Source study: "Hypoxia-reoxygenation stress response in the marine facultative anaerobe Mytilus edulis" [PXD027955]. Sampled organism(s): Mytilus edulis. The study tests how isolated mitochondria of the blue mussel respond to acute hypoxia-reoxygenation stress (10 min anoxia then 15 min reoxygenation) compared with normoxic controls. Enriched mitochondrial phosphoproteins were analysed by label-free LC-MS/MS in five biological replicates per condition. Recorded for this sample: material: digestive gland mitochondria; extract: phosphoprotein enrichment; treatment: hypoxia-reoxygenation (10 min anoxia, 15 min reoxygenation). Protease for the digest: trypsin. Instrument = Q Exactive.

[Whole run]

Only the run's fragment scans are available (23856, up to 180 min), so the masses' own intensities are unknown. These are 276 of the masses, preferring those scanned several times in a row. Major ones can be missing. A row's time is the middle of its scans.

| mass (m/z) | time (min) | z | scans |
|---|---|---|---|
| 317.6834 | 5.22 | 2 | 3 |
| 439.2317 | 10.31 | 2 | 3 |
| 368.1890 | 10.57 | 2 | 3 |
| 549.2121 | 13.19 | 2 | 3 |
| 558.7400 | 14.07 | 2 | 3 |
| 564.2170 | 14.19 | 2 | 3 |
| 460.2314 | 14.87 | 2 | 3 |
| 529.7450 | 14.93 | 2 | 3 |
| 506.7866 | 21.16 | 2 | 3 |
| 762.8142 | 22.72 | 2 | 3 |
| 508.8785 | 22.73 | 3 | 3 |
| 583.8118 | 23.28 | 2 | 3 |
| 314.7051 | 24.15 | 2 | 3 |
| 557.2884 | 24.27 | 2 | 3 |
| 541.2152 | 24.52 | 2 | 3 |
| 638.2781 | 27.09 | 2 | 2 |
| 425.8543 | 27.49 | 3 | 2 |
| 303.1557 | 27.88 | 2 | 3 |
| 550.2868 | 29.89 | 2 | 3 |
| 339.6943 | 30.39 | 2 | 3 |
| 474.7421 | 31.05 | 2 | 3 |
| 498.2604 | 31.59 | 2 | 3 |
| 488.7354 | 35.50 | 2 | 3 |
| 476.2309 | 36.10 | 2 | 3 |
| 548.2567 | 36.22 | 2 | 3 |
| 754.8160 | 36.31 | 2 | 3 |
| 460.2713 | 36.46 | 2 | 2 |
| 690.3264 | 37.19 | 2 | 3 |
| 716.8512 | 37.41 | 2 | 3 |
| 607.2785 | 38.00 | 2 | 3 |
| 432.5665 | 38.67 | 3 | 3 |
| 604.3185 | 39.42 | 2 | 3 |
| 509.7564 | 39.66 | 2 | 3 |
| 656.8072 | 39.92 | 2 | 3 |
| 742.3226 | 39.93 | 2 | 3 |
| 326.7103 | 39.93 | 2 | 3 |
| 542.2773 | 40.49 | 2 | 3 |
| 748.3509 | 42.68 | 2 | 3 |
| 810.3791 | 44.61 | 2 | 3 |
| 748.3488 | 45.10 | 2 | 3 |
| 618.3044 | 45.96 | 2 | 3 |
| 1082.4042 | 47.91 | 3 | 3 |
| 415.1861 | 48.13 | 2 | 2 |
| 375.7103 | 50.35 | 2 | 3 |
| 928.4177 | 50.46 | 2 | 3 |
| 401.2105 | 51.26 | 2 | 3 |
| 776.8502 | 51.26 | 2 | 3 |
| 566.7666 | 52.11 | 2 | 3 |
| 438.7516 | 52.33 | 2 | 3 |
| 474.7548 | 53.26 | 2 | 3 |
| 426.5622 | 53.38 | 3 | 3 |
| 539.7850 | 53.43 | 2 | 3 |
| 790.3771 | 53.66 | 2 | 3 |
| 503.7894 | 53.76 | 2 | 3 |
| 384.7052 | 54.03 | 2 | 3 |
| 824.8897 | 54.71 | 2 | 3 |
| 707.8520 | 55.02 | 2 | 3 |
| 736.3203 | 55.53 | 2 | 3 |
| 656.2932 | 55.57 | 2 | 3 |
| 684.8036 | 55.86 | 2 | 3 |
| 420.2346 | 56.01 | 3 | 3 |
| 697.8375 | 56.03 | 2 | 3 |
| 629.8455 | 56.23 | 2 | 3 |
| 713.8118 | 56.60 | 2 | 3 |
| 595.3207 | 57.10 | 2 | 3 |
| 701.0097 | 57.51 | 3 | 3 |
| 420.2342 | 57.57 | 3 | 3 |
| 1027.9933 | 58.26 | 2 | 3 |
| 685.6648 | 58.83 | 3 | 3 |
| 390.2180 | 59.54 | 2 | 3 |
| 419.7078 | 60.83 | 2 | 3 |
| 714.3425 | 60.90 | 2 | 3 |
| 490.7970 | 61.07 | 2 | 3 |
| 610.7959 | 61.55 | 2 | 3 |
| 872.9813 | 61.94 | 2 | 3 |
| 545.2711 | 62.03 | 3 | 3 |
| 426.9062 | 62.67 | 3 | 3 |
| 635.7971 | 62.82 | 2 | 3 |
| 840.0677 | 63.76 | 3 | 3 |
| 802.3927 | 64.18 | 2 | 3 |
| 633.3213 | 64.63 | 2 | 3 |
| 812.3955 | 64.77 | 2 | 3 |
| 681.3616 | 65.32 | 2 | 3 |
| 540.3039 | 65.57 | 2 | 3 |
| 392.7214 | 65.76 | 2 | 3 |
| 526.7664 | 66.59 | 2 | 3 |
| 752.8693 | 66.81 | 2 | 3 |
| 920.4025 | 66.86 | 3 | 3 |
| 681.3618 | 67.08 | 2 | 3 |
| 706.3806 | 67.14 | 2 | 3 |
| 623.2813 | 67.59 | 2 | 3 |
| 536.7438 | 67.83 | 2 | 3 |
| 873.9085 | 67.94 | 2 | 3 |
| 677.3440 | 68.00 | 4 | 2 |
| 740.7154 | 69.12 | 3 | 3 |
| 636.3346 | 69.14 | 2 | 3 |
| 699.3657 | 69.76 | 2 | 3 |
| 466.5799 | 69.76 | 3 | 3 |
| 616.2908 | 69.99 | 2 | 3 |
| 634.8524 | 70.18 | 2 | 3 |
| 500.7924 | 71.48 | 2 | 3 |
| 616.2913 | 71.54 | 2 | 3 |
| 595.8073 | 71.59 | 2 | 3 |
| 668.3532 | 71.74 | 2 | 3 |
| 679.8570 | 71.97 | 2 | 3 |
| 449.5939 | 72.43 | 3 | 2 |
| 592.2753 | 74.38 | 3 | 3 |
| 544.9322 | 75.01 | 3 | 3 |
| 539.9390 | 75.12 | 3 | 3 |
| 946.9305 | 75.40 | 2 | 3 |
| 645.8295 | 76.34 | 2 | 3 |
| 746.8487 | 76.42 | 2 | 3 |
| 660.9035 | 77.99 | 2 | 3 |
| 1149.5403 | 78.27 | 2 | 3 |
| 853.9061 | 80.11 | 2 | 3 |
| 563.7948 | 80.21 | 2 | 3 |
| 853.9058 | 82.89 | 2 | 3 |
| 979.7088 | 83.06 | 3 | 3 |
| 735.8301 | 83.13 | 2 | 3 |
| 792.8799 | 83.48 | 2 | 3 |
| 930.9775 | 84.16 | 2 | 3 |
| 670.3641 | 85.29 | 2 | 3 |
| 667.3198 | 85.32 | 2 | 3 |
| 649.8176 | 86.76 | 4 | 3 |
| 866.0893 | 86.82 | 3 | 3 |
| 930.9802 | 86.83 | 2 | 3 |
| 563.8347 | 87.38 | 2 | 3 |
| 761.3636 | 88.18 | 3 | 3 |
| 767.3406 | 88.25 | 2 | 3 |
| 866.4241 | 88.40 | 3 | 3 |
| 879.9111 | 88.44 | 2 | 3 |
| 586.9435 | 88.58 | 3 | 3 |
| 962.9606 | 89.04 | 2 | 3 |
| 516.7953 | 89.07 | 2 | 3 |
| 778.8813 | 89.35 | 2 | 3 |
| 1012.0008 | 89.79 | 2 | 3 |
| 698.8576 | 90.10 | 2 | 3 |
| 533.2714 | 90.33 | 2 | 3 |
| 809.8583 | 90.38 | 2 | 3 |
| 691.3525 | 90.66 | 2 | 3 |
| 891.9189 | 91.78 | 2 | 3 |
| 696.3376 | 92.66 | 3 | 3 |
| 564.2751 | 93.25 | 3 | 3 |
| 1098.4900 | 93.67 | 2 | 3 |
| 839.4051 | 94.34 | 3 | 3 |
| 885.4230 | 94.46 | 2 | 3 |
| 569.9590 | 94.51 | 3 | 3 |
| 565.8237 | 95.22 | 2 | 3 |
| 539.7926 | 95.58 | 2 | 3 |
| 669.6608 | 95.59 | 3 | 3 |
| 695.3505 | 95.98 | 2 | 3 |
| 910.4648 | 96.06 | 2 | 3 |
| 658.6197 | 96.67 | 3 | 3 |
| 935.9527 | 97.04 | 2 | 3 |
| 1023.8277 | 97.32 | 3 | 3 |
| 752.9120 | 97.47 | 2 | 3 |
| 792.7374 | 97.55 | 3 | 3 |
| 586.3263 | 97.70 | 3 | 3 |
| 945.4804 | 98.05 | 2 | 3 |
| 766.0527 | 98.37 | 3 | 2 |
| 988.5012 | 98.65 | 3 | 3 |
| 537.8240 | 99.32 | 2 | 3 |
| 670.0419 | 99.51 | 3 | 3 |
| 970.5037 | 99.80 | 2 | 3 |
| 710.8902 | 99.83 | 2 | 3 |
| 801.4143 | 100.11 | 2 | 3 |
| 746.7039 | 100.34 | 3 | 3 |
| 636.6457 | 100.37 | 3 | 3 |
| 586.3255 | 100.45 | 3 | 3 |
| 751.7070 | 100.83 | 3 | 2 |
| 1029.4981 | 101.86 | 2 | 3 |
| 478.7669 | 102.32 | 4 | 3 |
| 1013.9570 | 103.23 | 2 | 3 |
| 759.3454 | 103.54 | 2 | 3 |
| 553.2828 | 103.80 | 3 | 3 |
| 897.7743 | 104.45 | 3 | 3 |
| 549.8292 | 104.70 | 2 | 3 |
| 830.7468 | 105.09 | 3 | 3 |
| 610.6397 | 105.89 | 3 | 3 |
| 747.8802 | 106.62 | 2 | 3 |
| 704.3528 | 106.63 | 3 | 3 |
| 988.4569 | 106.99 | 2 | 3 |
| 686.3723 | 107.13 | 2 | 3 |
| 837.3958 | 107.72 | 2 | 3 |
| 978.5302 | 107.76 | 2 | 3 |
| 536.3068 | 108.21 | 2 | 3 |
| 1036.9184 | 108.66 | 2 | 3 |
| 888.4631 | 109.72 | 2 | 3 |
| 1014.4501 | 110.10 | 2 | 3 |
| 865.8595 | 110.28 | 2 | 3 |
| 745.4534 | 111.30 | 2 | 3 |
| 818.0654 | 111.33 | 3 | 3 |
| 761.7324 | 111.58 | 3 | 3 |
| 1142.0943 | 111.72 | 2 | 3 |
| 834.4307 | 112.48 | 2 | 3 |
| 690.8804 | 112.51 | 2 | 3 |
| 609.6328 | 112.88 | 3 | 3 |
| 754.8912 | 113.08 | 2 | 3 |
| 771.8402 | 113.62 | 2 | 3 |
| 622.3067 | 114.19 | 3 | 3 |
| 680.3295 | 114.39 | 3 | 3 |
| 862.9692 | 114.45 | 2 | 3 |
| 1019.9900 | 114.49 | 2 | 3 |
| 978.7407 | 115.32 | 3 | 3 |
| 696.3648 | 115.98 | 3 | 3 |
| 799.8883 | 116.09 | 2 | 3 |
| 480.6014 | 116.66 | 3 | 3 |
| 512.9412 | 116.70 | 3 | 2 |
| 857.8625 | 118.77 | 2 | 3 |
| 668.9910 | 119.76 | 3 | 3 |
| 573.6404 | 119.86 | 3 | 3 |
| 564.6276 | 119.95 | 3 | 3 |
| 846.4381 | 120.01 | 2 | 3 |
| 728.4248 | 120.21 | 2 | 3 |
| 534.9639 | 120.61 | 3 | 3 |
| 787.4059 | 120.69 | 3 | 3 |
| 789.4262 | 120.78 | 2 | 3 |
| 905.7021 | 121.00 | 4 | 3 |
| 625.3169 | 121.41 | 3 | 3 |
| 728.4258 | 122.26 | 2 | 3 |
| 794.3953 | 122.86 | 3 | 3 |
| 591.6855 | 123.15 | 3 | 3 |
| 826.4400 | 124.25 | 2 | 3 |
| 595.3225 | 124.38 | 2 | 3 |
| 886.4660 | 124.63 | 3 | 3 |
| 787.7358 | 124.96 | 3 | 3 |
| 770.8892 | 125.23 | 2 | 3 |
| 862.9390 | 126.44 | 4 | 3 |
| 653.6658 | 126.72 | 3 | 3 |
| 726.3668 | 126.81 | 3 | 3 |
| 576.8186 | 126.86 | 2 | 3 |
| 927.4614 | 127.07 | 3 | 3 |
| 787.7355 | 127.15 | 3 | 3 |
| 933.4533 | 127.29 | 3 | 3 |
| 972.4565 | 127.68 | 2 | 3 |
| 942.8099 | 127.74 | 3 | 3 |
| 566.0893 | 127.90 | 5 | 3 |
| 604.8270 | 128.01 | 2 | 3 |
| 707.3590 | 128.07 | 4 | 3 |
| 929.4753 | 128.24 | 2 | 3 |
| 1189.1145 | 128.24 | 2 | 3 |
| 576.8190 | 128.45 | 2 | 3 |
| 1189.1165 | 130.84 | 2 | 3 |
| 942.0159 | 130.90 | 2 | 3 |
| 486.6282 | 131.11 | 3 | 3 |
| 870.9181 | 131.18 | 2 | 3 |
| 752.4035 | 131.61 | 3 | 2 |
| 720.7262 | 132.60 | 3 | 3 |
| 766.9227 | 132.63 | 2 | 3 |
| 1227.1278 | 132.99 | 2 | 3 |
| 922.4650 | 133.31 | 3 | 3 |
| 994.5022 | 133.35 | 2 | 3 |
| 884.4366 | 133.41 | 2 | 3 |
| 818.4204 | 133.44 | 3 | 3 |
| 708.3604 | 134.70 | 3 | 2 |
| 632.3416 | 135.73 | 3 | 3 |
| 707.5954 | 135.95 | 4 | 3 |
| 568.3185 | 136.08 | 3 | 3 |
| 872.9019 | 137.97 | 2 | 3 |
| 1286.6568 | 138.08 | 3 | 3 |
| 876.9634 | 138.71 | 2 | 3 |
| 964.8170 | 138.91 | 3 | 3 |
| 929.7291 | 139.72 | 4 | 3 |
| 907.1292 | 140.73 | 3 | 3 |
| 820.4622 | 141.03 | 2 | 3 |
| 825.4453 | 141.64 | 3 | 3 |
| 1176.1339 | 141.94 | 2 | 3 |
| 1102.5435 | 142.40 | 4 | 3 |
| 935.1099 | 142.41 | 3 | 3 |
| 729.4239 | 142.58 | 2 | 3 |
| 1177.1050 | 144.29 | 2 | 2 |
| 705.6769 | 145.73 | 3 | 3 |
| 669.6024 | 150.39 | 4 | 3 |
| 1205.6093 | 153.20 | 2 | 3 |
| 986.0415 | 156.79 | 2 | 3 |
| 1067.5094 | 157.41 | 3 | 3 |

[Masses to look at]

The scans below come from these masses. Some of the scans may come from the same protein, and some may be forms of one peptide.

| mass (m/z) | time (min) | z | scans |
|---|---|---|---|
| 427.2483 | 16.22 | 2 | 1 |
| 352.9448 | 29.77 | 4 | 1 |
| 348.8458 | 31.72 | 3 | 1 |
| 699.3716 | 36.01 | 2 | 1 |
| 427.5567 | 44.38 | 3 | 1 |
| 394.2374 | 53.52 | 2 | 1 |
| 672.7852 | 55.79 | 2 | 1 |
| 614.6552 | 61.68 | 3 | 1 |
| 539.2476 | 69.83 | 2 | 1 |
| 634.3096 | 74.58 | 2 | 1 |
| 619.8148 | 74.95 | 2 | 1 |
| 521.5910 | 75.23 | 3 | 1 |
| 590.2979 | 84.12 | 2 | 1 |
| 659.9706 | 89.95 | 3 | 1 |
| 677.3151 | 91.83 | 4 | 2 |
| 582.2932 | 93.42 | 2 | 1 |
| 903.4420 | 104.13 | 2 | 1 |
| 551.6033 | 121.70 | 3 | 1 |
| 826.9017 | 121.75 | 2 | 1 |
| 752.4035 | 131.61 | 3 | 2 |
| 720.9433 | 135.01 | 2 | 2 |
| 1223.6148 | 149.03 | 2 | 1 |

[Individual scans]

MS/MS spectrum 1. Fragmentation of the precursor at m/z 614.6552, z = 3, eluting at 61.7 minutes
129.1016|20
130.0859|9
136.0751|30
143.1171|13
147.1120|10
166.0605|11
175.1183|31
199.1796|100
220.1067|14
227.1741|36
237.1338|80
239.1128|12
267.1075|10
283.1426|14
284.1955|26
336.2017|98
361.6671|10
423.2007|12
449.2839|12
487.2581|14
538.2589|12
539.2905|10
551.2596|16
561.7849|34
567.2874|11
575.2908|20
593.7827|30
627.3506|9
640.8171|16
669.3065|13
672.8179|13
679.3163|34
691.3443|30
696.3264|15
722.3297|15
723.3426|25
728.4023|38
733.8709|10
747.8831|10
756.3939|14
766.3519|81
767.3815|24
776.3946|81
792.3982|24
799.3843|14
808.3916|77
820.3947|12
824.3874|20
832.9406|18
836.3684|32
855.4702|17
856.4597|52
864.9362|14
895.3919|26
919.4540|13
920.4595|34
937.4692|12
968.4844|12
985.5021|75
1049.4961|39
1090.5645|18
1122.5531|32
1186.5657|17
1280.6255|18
Assigned peaks:
y1 175.1183
a2 199.1796
b2 227.1741
b3 284.1955
y3 423.2007
y4-CH4SO 487.2581
y4 551.2596
y9-CH4SO^2+ 561.7849
y9^2+ 593.7827
y11-CH4SO^2+ 640.8171
y11^2+ 672.8179
y5 679.3163
y12-CH4SO^2+ 691.3443
y12^2+ 723.3426
y6-CH4SO 728.4023
y14-CH4SO^2+ 776.3946
y6 792.3982
y14-H2O^2+ 799.3843
y14^2+ 808.3916
y15-CH4SO^2+ 832.9406
y7-CH4SO 856.4597
y15^2+ 864.9362
y7 920.4595
y8-CH4SO 985.5021
y8 1049.4961
y9 1186.5657
y11-CH4SO 1280.6255
Plausible peptides:
1. LLGLTGTHEQIQQM[+15.9949]TR	confident
Probable co-eluting peptide: SRYPAM[+15.9949]NIEPMAYER, charge 3, m/z 615.29; its peaks: y4 538.2589, b5 575.2908, b6 722.3297, y6 766.3519, b7 836.3684, y7 895.3919

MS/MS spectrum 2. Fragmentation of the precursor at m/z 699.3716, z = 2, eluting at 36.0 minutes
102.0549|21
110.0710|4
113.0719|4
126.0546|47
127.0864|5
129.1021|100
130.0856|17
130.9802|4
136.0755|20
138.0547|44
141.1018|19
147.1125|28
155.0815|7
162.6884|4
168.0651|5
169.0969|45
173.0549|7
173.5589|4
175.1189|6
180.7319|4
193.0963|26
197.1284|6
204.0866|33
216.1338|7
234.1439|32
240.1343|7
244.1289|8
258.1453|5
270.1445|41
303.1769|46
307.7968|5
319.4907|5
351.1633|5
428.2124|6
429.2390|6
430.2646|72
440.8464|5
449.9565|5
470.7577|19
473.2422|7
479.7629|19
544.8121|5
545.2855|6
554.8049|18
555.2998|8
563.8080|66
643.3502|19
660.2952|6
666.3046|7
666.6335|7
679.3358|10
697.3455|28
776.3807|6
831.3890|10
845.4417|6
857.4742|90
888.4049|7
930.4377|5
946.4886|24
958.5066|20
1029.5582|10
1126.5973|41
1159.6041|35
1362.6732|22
Assigned peaks:
y1-H2O 129.1021
y1-NH3 130.0856
y1 147.1125
b2 173.0549
y2-H2O 216.1338
y2 234.1439
a3 244.1289
int(PAT) 270.1445
b4-H2O 351.1633
int(PSKD) 428.2124
y8^2+ 429.2390
y4 430.2646
y9-H2O^2+ 470.7577
y9^2+ 479.7629
y5 545.2855
y11-H2O^2+ 554.8049
y11-NH3^2+ 555.2998
y11^2+ 563.8080
y8 857.4742
y10 1029.5582
y11 1126.5973
Plausible peptides:
1. N[+0.9840]GVPATPSKDPVSK	fairly confident

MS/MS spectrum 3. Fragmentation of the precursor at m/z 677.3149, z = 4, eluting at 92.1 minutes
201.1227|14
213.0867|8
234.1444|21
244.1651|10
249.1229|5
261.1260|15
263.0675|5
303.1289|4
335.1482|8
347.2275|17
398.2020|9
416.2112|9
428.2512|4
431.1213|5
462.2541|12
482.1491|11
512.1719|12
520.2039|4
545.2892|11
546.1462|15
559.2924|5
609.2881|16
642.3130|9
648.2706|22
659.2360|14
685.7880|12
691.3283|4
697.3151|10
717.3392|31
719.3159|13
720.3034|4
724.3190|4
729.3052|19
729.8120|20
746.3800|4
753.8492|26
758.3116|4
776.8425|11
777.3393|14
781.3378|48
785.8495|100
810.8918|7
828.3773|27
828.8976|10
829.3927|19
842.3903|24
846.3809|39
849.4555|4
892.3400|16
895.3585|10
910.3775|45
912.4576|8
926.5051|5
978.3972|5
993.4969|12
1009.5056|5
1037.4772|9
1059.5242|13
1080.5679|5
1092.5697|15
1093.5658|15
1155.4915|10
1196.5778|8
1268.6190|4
Assigned peaks:
b2 201.1227
y2 234.1444
int(LM[+15.9949]) 261.1260
int(DM[+15.9949]) 263.0675
int(SNT) 303.1289
y3 347.2275
b4-H2O 398.2020
b4 416.2112
y4 462.2541
y5-CH4SO 545.2892
y5 609.2881
b11^2+ 642.3130
y7-CH4SO 717.3392
y6 724.3190
b14-H2O^2+ 776.8425
b14-NH3^2+ 777.3393
y7 781.3378
b14^2+ 785.8495
b15^2+ 842.3903
y8-CH4SO 846.3809
y8 910.3775
b8 912.4576
b9 1059.5242
b10 1196.5778
Plausible peptides:
1. ISNTLM[+15.9949]HVFHSDGDLIEGDM[+15.9949]DLSK	confident

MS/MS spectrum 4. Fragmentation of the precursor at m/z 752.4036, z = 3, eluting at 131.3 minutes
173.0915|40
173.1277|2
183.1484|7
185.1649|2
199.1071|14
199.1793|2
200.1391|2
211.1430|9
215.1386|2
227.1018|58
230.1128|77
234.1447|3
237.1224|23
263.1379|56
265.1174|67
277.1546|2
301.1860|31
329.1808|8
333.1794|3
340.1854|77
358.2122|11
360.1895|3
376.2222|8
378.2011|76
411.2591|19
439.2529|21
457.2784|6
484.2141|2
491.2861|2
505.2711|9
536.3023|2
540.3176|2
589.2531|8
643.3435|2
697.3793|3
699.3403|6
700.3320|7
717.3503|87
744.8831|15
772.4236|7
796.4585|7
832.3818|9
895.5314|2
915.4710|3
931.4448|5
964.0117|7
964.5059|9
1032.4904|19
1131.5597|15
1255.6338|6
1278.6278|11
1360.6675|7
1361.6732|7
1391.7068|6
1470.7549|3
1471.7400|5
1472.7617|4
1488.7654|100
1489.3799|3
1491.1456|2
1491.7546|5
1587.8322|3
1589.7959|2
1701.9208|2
Assigned peaks:
b2 173.0915
int(PL-CO) 183.1484
int(PE-CO) 199.1071
int(PL) 211.1430
int(PE) 227.1018
b3 230.1128
y2 234.1447
a4 301.1860
b4 329.1808
int(PEL) 340.1854
int(PLF) 358.2122
int(VPEL) 439.2529
int(VPLF) 457.2784
int(DPDR) 484.2141
y4 505.2711
int(PELVP) 536.3023
y6-H2O 699.3403
y6 717.3503
y13^2+ 744.8831
y7 832.3818
y8 931.4448
y17^2+ 964.0117
y17^2+ M+1 964.5059
y9 1032.4904
y10 1131.5597
y11 1278.6278
y12 1391.7068
y13-H2O 1470.7549
y13-NH3 1471.7400
y13 1488.7654
y14 1587.8322
Plausible peptides:
1. TAGVPELVPLFVTVDPDRDSK	confident

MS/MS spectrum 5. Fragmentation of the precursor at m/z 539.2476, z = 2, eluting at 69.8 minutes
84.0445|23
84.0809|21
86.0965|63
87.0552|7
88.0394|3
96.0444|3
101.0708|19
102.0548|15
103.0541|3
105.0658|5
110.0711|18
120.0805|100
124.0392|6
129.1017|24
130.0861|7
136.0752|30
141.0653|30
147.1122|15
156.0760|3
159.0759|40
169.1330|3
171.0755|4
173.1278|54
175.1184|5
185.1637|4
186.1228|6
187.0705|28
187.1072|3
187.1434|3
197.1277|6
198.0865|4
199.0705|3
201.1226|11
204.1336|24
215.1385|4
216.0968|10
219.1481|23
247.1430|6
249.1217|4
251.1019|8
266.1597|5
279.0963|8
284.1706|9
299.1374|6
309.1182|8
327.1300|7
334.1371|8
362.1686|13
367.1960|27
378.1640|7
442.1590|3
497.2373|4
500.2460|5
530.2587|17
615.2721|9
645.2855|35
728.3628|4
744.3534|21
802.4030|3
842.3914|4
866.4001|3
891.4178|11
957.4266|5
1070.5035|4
Assigned peaks:
imm. E-H2O 84.0445
imm. K-NH3 84.0809
imm. D 88.0394
imm. E 102.0548
imm. F 120.0805
y1-H2O 129.1017
y1-NH3 130.0861
imm. Y 136.0752
y1 147.1122
a2 159.0759
y2-H2O 186.1228
b2 187.0705
y2-NH3 187.1072
y2 204.1336
int(FV-CO) 219.1481
int(FV) 247.1430
int(DY-CO) 251.1019
int(DY) 279.0963
int(YY-CO) 299.1374
int(YY) 327.1300
b3 334.1371
int(FVD) 362.1686
y3 367.1960
int(VDY) 378.1640
int(DYY) 442.1590
y4 530.2587
y5 645.2855
y6 744.3534
y7 891.4178
Plausible peptides:
1. GEFVDYYGK	confident

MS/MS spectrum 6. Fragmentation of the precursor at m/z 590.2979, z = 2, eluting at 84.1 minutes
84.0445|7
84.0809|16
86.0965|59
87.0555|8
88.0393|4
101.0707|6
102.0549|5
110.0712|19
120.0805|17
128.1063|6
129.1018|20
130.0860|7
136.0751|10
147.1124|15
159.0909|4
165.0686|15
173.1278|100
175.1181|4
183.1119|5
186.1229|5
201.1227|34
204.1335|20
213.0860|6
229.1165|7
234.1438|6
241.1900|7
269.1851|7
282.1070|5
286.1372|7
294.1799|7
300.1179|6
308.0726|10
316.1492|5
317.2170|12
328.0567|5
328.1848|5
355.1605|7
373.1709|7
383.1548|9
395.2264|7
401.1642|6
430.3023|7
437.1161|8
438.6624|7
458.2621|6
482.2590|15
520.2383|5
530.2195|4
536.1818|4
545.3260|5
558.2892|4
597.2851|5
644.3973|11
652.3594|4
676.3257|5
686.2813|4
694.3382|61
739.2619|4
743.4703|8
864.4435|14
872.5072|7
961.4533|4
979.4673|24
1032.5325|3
Assigned peaks:
imm. E-H2O 84.0445
imm. K-NH3 84.0809
imm. L/I 86.0965
imm. D 88.0393
imm. E 102.0549
y1-H2O 129.1018
y1-NH3 130.0860
y1 147.1124
y2-H2O 186.1229
y2 204.1335
b2 308.0726
y3 317.2170
int(EVV) 328.1848
y4 430.3023
b3 437.1161
b4 536.1818
y5 545.3260
parent-CH4SO^2+ 558.2892
y6 644.3973
b6-CH4SO 686.2813
y7 743.4703
y8 872.5072
y9 1032.5325
Plausible peptides:
1. M[+15.9949]C[+57.0215]EVVDILGK	fairly confident

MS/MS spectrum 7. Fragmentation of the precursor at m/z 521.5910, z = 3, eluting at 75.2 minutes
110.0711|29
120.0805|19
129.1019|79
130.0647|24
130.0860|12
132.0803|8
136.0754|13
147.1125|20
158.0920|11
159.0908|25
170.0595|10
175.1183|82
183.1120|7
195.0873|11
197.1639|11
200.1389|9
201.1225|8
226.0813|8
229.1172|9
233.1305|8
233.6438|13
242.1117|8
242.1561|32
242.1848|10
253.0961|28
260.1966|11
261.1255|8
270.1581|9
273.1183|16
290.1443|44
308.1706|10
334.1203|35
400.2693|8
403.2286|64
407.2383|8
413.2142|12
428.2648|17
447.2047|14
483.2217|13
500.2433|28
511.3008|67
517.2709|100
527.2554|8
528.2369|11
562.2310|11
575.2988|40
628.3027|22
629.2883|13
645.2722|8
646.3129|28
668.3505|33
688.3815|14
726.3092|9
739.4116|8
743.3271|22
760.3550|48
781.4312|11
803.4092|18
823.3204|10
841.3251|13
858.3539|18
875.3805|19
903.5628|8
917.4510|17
Assigned peaks:
y1-NH3 158.0920
imm. W 159.0908
y1 175.1183
int(LD-CO) 201.1225
int(LD) 229.1172
int(M[+15.9949]L-CO) 233.1305
b2 242.1848
int(M[+15.9949]L) 261.1255
y2-NH3 273.1183
y2 290.1443
int(WM[+15.9949]) 334.1203
a3 400.2693
y3 403.2286
b3 428.2648
int(IWM[+15.9949]) 447.2047
y4-NH3 500.2433
b4-CH4SO 511.3008
y4 517.2709
int(WM[+15.9949]LD) 562.2310
b4 575.2988
y5-H2O 628.3027
y5-NH3 629.2883
y5 646.3129
b5 688.3815
b6-CH4SO 739.4116
y6-NH3 743.3271
y6 760.3550
b6 803.4092
y7-NH3 858.3539
y7 875.3805
b7 917.4510
Plausible peptides:
1. KIWM[+15.9949]LDNENLDR	confident

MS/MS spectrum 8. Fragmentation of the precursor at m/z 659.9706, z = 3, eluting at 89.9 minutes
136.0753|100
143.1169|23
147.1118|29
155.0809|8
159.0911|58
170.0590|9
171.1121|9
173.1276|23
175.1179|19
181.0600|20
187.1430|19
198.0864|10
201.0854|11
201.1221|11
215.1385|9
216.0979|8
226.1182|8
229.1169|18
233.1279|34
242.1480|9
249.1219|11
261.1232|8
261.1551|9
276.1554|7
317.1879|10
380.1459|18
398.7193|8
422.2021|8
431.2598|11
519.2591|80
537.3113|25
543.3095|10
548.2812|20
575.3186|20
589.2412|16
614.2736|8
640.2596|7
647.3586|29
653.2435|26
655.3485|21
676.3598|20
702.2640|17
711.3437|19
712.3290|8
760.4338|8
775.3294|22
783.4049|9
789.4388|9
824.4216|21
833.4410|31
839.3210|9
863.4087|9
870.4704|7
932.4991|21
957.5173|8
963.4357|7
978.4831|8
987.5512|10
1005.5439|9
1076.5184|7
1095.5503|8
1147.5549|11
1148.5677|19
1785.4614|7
Assigned peaks:
imm. Y 136.0753
y1 147.1118
imm. W 159.0911
a2 216.0979
int(YTD) 380.1459
y3 422.2021
y4 519.2591
y8^2+ 548.2812
int(PYTDY) 640.2596
y5 647.3586
b6-H2O 702.2640
y6 833.4410
y7 932.4991
y8 1095.5503
Plausible peptides:
1. QDPYTDYYVWKPC[+71.0371]TK	leaning

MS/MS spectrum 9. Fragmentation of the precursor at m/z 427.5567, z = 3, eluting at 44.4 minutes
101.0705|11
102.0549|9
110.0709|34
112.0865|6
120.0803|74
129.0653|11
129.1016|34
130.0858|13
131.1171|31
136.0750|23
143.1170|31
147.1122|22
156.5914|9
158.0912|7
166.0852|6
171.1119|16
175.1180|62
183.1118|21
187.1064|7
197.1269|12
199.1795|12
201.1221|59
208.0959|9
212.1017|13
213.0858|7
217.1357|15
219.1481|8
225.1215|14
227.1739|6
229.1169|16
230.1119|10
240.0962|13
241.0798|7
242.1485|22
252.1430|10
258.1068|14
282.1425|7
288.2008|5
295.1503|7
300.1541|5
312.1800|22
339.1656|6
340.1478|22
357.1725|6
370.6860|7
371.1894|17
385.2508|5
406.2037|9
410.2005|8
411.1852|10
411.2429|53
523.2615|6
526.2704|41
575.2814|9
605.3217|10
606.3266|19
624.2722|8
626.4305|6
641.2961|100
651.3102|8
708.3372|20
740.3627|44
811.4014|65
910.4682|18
Assigned peaks:
imm. Q 101.0705
imm. E 102.0549
imm. H 110.0709
imm. R-NH3 112.0865
int(VA-CO) 143.1170
y2^2+ 156.5914
y1-NH3 158.0912
int(VA) 171.1119
y1 175.1180
int(EV-CO) 201.1221
b2-NH3 225.1215
int(EV) 229.1169
int(QE-CO) 230.1119
int(QE-H2O) 240.0962
b2 242.1485
int(QE) 258.1068
int(EVA-H2O) 282.1425
y2-NH3 295.1503
int(EVA) 300.1541
int(QEV-H2O) 339.1656
int(QEV) 357.1725
y6^2+ 370.6860
b3 371.1894
y7^2+ 406.2037
y3 411.2429
y4 526.2704
y10-H2O^2+ 575.2814
y5-NH3 624.2722
y5 641.2961
y6 740.3627
y7 811.4014
y8 910.4682
Plausible peptides:
1. IQEVAVDDVHR	confident

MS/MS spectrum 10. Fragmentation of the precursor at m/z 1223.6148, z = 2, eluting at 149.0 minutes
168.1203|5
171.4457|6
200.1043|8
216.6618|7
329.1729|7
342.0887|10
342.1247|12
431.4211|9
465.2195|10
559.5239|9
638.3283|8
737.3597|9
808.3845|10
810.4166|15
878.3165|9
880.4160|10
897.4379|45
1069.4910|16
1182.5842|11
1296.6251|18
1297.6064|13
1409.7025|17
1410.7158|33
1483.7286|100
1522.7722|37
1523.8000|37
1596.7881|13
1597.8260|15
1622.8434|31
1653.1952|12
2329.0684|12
Assigned peaks:
y7 810.4166
y8-NH3 880.4160
y8 897.4379
y10 1069.4910
y11 1182.5842
y12 1296.6251
y13 1409.7025
y14 1522.7722
Plausible peptides:
1. AEGFSGYLVIINLGDSPFASNFK	fairly confident

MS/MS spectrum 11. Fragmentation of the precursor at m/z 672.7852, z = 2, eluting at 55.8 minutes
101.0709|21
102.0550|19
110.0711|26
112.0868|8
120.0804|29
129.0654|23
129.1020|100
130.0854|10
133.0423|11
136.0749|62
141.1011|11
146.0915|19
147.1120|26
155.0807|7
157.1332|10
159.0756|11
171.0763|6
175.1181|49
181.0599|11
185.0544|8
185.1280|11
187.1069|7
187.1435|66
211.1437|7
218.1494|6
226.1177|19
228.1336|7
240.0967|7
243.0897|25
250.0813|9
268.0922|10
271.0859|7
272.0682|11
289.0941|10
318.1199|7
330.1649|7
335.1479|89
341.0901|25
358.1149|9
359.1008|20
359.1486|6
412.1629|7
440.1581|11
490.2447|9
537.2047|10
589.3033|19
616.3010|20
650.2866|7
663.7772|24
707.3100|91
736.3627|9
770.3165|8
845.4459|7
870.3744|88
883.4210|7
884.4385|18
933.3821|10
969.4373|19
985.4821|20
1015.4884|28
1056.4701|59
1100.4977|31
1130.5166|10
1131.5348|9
Assigned peaks:
a1 101.0709
imm. R-NH3 112.0868
imm. C(cam) 133.0423
imm. Y 136.0749
y1 175.1181
int(SV) 187.1069
b2-H2O 271.0859
b2-NH3 272.0682
b2 289.0941
y2-NH3 318.1199
y2 335.1479
b3-H2O 358.1149
b3-NH3 359.1008
y4 537.2047
y5 650.2866
parent-H2O^2+ 663.7772
y6 707.3100
y7 870.3744
y8 969.4373
y9 1056.4701
Plausible peptides:
1. QC[+57.0215]SVYGISDC[+57.0215]R	confident

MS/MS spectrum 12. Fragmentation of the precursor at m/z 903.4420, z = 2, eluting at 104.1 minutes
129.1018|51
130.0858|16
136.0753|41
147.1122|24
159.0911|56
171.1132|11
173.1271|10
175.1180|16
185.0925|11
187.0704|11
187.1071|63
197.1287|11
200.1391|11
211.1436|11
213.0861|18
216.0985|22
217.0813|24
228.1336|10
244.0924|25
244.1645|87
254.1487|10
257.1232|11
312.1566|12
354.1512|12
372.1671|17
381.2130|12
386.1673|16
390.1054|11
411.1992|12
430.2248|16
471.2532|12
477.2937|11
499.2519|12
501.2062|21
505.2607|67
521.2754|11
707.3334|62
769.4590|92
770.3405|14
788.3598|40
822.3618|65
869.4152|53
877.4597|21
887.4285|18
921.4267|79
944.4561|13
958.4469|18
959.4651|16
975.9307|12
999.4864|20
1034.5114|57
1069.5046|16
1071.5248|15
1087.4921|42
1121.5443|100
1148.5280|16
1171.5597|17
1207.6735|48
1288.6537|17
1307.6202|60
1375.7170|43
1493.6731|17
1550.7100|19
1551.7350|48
Assigned peaks:
y1-H2O 129.1018
y1-NH3 130.0858
imm. Y 136.0753
y1 147.1122
imm. W 159.0911
int(IGG) 228.1336
int(GGE) 244.0924
y2 244.1645
y4 430.2248
a6 471.2532
b6 499.2519
y6 707.3334
y7 822.3618
y8 921.4267
y9 1034.5114
y10 1121.5443
y11 1307.6202
y13 1493.6731
y14 1550.7100
Plausible peptides:
1. AAIGGEWSLVDYNGEPK	confident

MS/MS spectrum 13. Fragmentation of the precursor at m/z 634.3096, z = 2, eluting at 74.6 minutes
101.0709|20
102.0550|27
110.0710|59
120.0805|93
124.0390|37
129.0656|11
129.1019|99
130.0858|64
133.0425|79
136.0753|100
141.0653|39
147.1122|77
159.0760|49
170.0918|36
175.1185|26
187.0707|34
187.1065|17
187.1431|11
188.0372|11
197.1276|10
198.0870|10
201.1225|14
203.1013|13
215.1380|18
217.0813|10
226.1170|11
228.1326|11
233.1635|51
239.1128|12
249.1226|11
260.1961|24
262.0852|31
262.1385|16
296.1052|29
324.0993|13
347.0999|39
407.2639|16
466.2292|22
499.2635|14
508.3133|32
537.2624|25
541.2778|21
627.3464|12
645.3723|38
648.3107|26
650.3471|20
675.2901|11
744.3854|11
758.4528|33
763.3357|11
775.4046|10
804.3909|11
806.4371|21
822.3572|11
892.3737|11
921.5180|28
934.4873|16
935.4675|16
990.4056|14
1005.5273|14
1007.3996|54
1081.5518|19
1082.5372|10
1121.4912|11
Assigned peaks:
imm. E 102.0550
imm. H 110.0710
imm. F 120.0805
y1-H2O 129.1019
y1-NH3 130.0858
imm. C(cam) 133.0425
imm. Y 136.0753
y1 147.1122
a2 159.0760
b2 187.0707
int(HT) 239.1128
int(TF) 249.1226
y2 260.1961
int(C[+57.0215]Y-CO) 296.1052
int(C[+57.0215]Y) 324.0993
b3 347.0999
y3 407.2639
int(LHTF) 499.2635
y4 508.3133
y8^2+ 541.2778
y5 645.3723
y6 758.4528
y7 921.5180
b8-H2O 990.4056
y8 1081.5518
Plausible peptides:
1. GEC[+57.0215]YLHTFLK	confident

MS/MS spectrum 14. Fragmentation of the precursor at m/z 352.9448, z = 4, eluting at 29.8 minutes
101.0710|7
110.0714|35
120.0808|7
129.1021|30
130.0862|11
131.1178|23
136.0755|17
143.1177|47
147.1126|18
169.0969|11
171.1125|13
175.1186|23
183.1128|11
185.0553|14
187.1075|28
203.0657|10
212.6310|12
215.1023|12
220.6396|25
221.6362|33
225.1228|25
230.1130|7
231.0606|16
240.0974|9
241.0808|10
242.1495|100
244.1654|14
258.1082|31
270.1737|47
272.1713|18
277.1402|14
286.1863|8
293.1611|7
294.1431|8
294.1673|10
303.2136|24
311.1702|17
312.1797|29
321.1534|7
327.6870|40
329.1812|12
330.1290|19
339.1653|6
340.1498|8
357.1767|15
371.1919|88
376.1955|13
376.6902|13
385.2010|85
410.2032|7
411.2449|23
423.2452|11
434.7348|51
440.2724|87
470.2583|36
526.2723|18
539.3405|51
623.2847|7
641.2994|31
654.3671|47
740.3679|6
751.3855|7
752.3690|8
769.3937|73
Against scan 9, this peptide measures about 128.10 Da heavier. Recurring here: scan 9's b2 and b3. Moved by the same mass, divided by the ion's charge: scan 9's y1 to 303.2136 (y2 here), y2^2+ to 220.6396 (y3^2+ here), y3 to 539.3405 (y4 here), y4 to 654.3671 (y5 here), y5 to 769.3937 (y6 here).
Assigned peaks:
imm. Q 101.0710
imm. H 110.0714
y1-H2O 129.1021
y1-NH3 130.0862
int(VA-CO) 143.1177
y1 147.1126
int(VA) 171.1125
int(VD-CO) 187.1075
int(DD-CO) 203.0657
int(VD) 215.1023
y3^2+ 220.6396
b2-NH3 225.1228
int(QE-CO) 230.1130
int(DD) 231.0606
int(QE-H2O) 240.0974
b2 242.1495
int(QE) 258.1082
y4^2+ 270.1737
y2-NH3 286.1863
int(HR) 294.1673
y2 303.2136
y5^2+ 327.6870
int(VDD) 330.1290
int(QEV-H2O) 339.1653
int(QEV) 357.1767
b3 371.1919
y6-H2O^2+ 376.1955
y6-NH3^2+ 376.6902
y6^2+ 385.2010
y3-NH3 423.2452
y7^2+ 434.7348
y3 440.2724
b4 470.2583
y4 539.3405
y5 654.3671
y6-H2O 751.3855
y6-NH3 752.3690
y6 769.3937
Plausible peptides:
1. IQEVAVDDVHRK	confident

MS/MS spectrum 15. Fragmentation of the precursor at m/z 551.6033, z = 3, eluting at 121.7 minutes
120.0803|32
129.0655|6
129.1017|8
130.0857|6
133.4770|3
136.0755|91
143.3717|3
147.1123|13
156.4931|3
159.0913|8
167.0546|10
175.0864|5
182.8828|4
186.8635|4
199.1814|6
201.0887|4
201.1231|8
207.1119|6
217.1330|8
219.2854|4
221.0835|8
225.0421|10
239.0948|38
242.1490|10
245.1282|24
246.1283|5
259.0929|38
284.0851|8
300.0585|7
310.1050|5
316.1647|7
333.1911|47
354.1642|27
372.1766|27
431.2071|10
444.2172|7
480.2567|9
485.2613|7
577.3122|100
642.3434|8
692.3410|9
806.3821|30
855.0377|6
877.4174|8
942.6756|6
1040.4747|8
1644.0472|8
Assigned peaks:
imm. F 120.0803
y1-H2O 129.1017
y1-NH3 130.0857
imm. Y 136.0755
y1 147.1123
imm. W 159.0913
int(PF-CO) 217.1330
int(LQ) 242.1490
int(PF) 245.1282
b2 259.0929
y2-NH3 316.1647
y2 333.1911
b3-H2O 354.1642
b3 372.1766
int(PFW) 431.2071
y3 480.2567
b4 485.2613
y4 577.3122
y5 692.3410
y6 806.3821
y7 877.4174
y8 1040.4747
Plausible peptides:
1. EELLQYANDPFWK	confident

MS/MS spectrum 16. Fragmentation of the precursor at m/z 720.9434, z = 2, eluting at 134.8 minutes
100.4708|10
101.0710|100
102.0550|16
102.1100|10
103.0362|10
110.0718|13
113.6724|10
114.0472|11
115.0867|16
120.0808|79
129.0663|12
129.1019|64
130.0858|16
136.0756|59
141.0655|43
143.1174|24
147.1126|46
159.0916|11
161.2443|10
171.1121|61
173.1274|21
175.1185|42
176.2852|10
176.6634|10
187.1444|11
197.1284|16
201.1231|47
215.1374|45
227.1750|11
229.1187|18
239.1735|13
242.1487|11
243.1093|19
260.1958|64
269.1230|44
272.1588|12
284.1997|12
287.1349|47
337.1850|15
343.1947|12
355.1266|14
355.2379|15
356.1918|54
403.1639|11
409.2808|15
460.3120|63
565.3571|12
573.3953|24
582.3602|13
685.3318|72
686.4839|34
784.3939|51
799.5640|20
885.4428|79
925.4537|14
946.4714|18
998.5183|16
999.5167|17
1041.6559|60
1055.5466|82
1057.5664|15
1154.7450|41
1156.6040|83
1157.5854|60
Assigned peaks: no ion series assigned
Plausible peptides: no reliable match

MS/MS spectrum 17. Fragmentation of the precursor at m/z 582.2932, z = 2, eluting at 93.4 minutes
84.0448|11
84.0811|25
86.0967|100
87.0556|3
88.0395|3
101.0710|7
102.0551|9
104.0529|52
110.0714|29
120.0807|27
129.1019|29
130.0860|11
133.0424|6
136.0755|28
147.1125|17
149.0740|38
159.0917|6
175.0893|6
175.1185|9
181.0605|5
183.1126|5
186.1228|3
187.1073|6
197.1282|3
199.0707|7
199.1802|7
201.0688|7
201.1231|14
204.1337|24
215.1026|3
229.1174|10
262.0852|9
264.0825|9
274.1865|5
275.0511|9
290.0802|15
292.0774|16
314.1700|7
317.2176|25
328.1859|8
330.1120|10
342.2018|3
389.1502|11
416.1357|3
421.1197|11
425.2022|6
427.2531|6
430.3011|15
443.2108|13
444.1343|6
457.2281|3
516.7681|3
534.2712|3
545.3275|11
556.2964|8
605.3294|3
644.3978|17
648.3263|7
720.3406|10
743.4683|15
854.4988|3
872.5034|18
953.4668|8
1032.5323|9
Against scan 6, the neutral mass is about 16.01 Da lighter. Shared peaks include that scan's y2, y3, y4, y5, y6, y7, y8 and y9.
Assigned peaks:
imm. E-H2O 84.0448
imm. K-NH3 84.0811
imm. L/I 86.0967
imm. D 88.0395
imm. E 102.0551
imm. M 104.0529
y1-H2O 129.1019
y1-NH3 130.0860
imm. C(cam) 133.0424
y1 147.1125
y2-H2O 186.1228
y2-NH3 187.1073
int(EV-CO) 201.1231
y2 204.1337
int(VD) 215.1026
int(EV) 229.1174
int(C[+57.0215]E-CO) 262.0852
a2 264.0825
int(C[+57.0215]E) 290.0802
b2 292.0774
int(VVD) 314.1700
y3 317.2176
int(EVV) 328.1859
int(DIL) 342.2018
int(C[+57.0215]EV) 389.1502
b3 421.1197
int(VVDI) 427.2531
y4 430.3011
int(EVVD) 443.2108
y9^2+ 516.7681
y5 545.3275
y6 644.3978
y7 743.4683
y8-H2O 854.4988
y8 872.5034
y9 1032.5323
Plausible peptides:
1. MC[+57.0215]EVVDILGK	confident

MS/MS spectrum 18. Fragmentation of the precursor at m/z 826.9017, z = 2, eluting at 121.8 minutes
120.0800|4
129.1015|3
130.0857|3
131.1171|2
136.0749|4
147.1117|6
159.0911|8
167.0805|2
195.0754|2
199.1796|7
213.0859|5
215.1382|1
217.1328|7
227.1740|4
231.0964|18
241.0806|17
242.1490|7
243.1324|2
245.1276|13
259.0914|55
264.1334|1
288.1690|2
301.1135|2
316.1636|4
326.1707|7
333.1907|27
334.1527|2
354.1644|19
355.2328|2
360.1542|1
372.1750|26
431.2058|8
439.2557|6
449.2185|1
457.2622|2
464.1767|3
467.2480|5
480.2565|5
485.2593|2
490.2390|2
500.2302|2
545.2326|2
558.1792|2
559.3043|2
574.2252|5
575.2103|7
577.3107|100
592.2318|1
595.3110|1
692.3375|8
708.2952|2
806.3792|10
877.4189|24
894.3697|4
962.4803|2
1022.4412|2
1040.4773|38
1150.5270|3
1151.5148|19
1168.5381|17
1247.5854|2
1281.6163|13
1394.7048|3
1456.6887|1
The same neutral mass as scan 15, in a different charge state and at about the same time. Recurring here: scan 15's y1, y2, y3, y4, y5, y6, y7 and y8.
Assigned peaks:
imm. F 120.0800
y1-H2O 129.1015
y1-NH3 130.0857
imm. Y 136.0749
y1 147.1117
imm. W 159.0911
int(LL-CO) 199.1796
int(DP) 213.0859
int(EL-CO) 215.1382
int(PF-CO) 217.1328
int(LL) 227.1740
a2 231.0964
b2-H2O 241.0806
int(LQ) 242.1490
int(EL) 243.1324
int(PF) 245.1276
b2 259.0914
int(AND) 301.1135
y2-NH3 316.1636
y2 333.1907
int(FW) 334.1527
b3-H2O 354.1644
int(LLQ) 355.2328
int(DPF) 360.1542
b3 372.1750
int(PFW) 431.2058
a4 457.2622
int(YAND) 464.1767
b4-H2O 467.2480
y3 480.2565
b4 485.2593
y4-H2O 559.3043
y4 577.3107
b5-H2O 595.3110
y5 692.3375
y6 806.3792
y7 877.4189
y8 1040.4773
y9-H2O 1150.5270
y9-NH3 1151.5148
y9 1168.5381
y10 1281.6163
y11 1394.7048
Plausible peptides:
1. EELLQYANDPFWK	confident

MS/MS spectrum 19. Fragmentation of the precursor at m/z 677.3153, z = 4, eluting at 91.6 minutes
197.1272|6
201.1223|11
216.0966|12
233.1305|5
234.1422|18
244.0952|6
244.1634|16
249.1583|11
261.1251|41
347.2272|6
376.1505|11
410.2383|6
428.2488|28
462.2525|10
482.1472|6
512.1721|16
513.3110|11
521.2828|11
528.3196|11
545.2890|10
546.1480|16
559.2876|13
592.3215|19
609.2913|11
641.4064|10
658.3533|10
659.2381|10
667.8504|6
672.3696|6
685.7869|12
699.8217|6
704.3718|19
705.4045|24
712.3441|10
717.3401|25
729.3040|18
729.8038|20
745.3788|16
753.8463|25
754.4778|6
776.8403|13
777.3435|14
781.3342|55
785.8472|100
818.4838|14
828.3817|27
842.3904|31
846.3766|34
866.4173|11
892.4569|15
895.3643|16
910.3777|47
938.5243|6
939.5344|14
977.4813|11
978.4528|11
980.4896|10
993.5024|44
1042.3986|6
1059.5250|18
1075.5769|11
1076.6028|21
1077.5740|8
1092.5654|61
The same precursor as scan 3. The peaks in common include that scan's b14^2+, b15^2+, y2, y3, y4, y5, y7 and y8.
Assigned peaks:
b2 201.1223
y2 234.1422
y3 347.2272
int(M[+15.9949]DL) 376.1505
y4 462.2525
y5-CH4SO 545.2890
y5 609.2913
b12^2+ 699.8217
y7-CH4SO 717.3401
b14-H2O^2+ 776.8403
b14-H2O^2+ M+1 777.3435
y7 781.3342
b14^2+ 785.8472
b15^2+ 842.3904
y8-CH4SO 846.3766
y8 910.3777
b9 1059.5250
Plausible peptides:
1. ISNTLM[+15.9949]HVFHSDGDLIEGDM[+15.9949]DLSK	fairly confident

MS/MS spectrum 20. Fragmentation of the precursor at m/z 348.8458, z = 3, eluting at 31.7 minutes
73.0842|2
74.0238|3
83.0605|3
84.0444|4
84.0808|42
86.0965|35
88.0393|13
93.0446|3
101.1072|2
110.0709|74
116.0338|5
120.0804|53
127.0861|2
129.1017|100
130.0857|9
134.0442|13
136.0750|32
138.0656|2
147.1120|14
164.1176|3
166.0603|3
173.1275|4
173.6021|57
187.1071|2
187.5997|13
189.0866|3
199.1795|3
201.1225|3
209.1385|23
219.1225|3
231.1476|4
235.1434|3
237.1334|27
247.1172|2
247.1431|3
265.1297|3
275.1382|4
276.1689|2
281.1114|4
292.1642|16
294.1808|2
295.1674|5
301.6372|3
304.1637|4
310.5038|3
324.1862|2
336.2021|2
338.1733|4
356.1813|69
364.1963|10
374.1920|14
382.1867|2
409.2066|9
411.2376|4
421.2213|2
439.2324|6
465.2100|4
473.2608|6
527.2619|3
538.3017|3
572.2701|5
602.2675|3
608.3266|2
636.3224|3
Assigned peaks:
imm. K-NH3 84.0808
imm. D 88.0393
imm. K 101.1072
imm. H 110.0709
y1-H2O 116.0338
imm. F 120.0804
y1 134.0442
imm. Y 136.0750
b3^2+ 187.5997
a2 209.1385
b2-H2O 219.1225
b2 237.1334
int(KF) 276.1689
y2 281.1114
int(YK) 292.1642
int(VHV) 336.2021
b3-H2O 356.1813
b3 374.1920
y3 409.2066
int(YKF) 439.2324
b4 473.2608
int(VYKF) 538.3017
y4 572.2701
a5 608.3266
b5 636.3224
Plausible peptides:
1. HVHVYKFD	confident

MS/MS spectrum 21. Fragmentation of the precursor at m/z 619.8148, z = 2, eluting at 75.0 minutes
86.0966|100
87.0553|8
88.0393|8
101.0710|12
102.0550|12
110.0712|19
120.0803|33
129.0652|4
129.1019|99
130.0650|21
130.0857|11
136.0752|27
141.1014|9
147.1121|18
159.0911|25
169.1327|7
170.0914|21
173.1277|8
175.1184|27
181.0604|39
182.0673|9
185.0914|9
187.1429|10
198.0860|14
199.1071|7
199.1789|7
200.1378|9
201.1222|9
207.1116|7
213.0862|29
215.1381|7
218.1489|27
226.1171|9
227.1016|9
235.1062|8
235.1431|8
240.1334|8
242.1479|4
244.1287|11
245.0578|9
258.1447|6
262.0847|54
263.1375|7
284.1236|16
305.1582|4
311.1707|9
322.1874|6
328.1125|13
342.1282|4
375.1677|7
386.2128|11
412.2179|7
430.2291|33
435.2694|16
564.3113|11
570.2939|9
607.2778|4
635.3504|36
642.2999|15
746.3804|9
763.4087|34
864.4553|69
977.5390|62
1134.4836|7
Assigned peaks:
imm. L/I 86.0966
a1 87.0553
imm. Q 101.0710
imm. E 102.0550
imm. F 120.0803
y1 175.1184
int(LT-CO) 187.1429
b2-CH4SO 198.0860
int(LT) 215.1381
b2-NH3 245.0578
b2 262.0847
y2-NH3 305.1582
b3-CH4SO 311.1707
y2 322.1874
b3 375.1677
b4-CH4SO 412.2179
y3 435.2694
y4 564.3113
y5 635.3504
y6-NH3 746.3804
y6 763.4087
y7 864.4553
y8 977.5390
Plausible peptides:
1. NM[+15.9949]LTQAELFR	confident

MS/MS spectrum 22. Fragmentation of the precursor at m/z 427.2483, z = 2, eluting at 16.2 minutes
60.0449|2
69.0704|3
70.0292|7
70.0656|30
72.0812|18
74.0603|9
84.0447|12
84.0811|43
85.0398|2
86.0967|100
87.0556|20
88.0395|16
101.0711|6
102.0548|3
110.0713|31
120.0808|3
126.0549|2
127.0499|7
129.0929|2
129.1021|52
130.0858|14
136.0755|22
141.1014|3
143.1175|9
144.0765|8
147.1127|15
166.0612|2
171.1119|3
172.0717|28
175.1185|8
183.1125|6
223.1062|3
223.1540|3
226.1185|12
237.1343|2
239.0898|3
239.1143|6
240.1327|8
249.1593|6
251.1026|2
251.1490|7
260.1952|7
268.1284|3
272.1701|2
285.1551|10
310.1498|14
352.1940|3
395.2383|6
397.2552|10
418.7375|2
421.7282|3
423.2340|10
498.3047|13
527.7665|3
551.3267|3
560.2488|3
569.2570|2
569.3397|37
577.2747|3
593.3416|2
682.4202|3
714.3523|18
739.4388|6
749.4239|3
Assigned peaks:
imm. T 74.0603
imm. K-NH3 84.0811
imm. L/I 86.0967
a1 87.0556
imm. H 110.0713
y1-H2O 129.1021
y1-NH3 130.0858
int(GL-CO) 143.1175
a2 144.0765
y1 147.1127
int(GL) 171.1119
b2 172.0717
int(HL-CO) 223.1540
int(TH) 239.1143
int(HL) 251.1490
y2 260.1952
b3-NH3 268.1284
b3 285.1551
int(ATH) 310.1498
y3 397.2552
parent-NH3^2+ 418.7375
int(LATH) 423.2340
y4 498.3047
y5-H2O 551.3267
y5 569.3397
b6-NH3 577.2747
y6 682.4202
y7 739.4388
Plausible peptides:
1. NGLATHLK	confident

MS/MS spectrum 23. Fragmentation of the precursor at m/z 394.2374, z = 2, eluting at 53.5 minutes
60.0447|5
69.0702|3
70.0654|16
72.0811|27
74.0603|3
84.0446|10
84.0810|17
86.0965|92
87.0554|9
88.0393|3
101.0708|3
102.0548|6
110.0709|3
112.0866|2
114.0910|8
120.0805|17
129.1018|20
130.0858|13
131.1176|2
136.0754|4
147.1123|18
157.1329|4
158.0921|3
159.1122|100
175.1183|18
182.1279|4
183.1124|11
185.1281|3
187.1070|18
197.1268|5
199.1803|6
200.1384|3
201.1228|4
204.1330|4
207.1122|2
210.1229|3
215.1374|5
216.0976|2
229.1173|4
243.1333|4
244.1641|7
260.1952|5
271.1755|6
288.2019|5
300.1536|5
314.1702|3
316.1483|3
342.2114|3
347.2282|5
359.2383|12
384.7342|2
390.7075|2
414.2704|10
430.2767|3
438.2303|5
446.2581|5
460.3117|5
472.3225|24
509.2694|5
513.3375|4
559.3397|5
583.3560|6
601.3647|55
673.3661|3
Assigned peaks:
a1 60.0447
imm. V 72.0811
imm. E-H2O 84.0446
imm. L/I 86.0965
imm. E 102.0548
imm. R-NH3 112.0866
int(LA-CO) 157.1329
y1-NH3 158.0921
a2 159.1122
y1 175.1183
int(LA) 185.1281
b2 187.1070
int(VE-CO) 201.1228
int(EL-CO) 215.1374
int(VE) 229.1173
int(EL) 243.1333
y2-NH3 271.1755
y2 288.2019
int(ELA) 314.1702
b3 316.1483
y3-NH3 342.2114
y3 359.2383
y4 472.3225
y5-H2O 583.3560
y5 601.3647
Plausible peptides:
1. SVELAIR	confident

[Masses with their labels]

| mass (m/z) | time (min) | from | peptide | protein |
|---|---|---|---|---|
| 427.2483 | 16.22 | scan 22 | NGLATHLK | SLC3A1 (A0A8S3TWK2) |
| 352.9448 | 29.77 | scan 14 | IQEVAVDDVHRK | SLC3A1 (A0A8S3TWK2) |
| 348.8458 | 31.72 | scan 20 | HVHVYKFD | SLC3A1 (A0A8S3TWK2) |
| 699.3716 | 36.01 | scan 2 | N[+0.9840]GVPATPSKDPVSK | SLC3A1 (A0A8S3TWK2) |
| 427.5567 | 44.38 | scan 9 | IQEVAVDDVHR | SLC3A1 (A0A8S3TWK2) |
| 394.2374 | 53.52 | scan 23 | SVELAIR | Aminomethyltransferase (A0A8S3QDV7) |
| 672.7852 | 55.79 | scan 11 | QC[+57.0215]SVYGISDC[+57.0215]R | Aminomethyltransferase (A0A8S3QDV7) |
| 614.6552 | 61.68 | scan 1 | LLGLTGTHEQIQQM[+15.9949]TR | SCO1 (A0A8S3REI6) |
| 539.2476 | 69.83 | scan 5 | GEFVDYYGK | SCO1 (A0A8S3REI6) |
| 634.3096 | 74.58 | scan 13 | GEC[+57.0215]YLHTFLK | SLC3A1 (A0A8S3TWK2) |
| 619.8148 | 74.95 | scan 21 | NM[+15.9949]LTQAELFR | Aminomethyltransferase (A0A8S3QDV7) |
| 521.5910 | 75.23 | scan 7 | KIWM[+15.9949]LDNENLDR | SLC3A1 (A0A8S3TWK2) |
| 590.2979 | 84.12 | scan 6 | M[+15.9949]C[+57.0215]EVVDILGK | SCO1 (A0A8S3REI6) |
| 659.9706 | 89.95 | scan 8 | QDPYTDYYVWKPC[+71.0371]TK (uncertain) | SLC3A1 (A0A8S3TWK2), if the peptide is right |
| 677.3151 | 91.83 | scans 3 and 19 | ISNTLM[+15.9949]HVFHSDGDLIEGDM[+15.9949]DLSK | SLC3A1 (A0A8S3TWK2) |
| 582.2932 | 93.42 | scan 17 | MC[+57.0215]EVVDILGK | SCO1 (A0A8S3REI6) |
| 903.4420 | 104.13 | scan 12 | AAIGGEWSLVDYNGEPK | SCO1 (A0A8S3REI6) |
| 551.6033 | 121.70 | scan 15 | EELLQYANDPFWK | SLC3A1 (A0A8S3TWK2) |
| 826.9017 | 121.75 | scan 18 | EELLQYANDPFWK | SLC3A1 (A0A8S3TWK2) |
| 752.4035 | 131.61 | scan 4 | TAGVPELVPLFVTVDPDRDSK | SCO1 (A0A8S3REI6) |
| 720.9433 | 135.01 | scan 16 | not assigned | - |
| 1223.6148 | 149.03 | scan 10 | AEGFSGYLVIINLGDSPFASNFK | SLC3A1 (A0A8S3TWK2) |

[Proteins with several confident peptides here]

- Scans 1, 4, 5, 6, 12 and 17: 5 peptides of SCO1 (MEDL_19602, A0A8S3REI6). These scans cover residues 153-169, 199-229, 243-258 and 290-298 of its 318 residues.
- Scans 2, 3, 7, 9, 10, 13, 14, 15, 18, 19, 20 and 22: 10 peptides of SLC3A1 (MEDL_48134, A0A8S3TWK2). These scans cover residues 64-76, 274-283, 436-443, 446-468, 504-517, 613-635, 639-662 and 671-678 of its 678 residues. Scan 8 may belong here too.
- Scans 11, 21 and 23: 3 peptides of Aminomethyltransferase (MEDL_8693, A0A8S3QDV7). These scans cover residues 153-162, 207-217 and 238-244 of its 403 residues.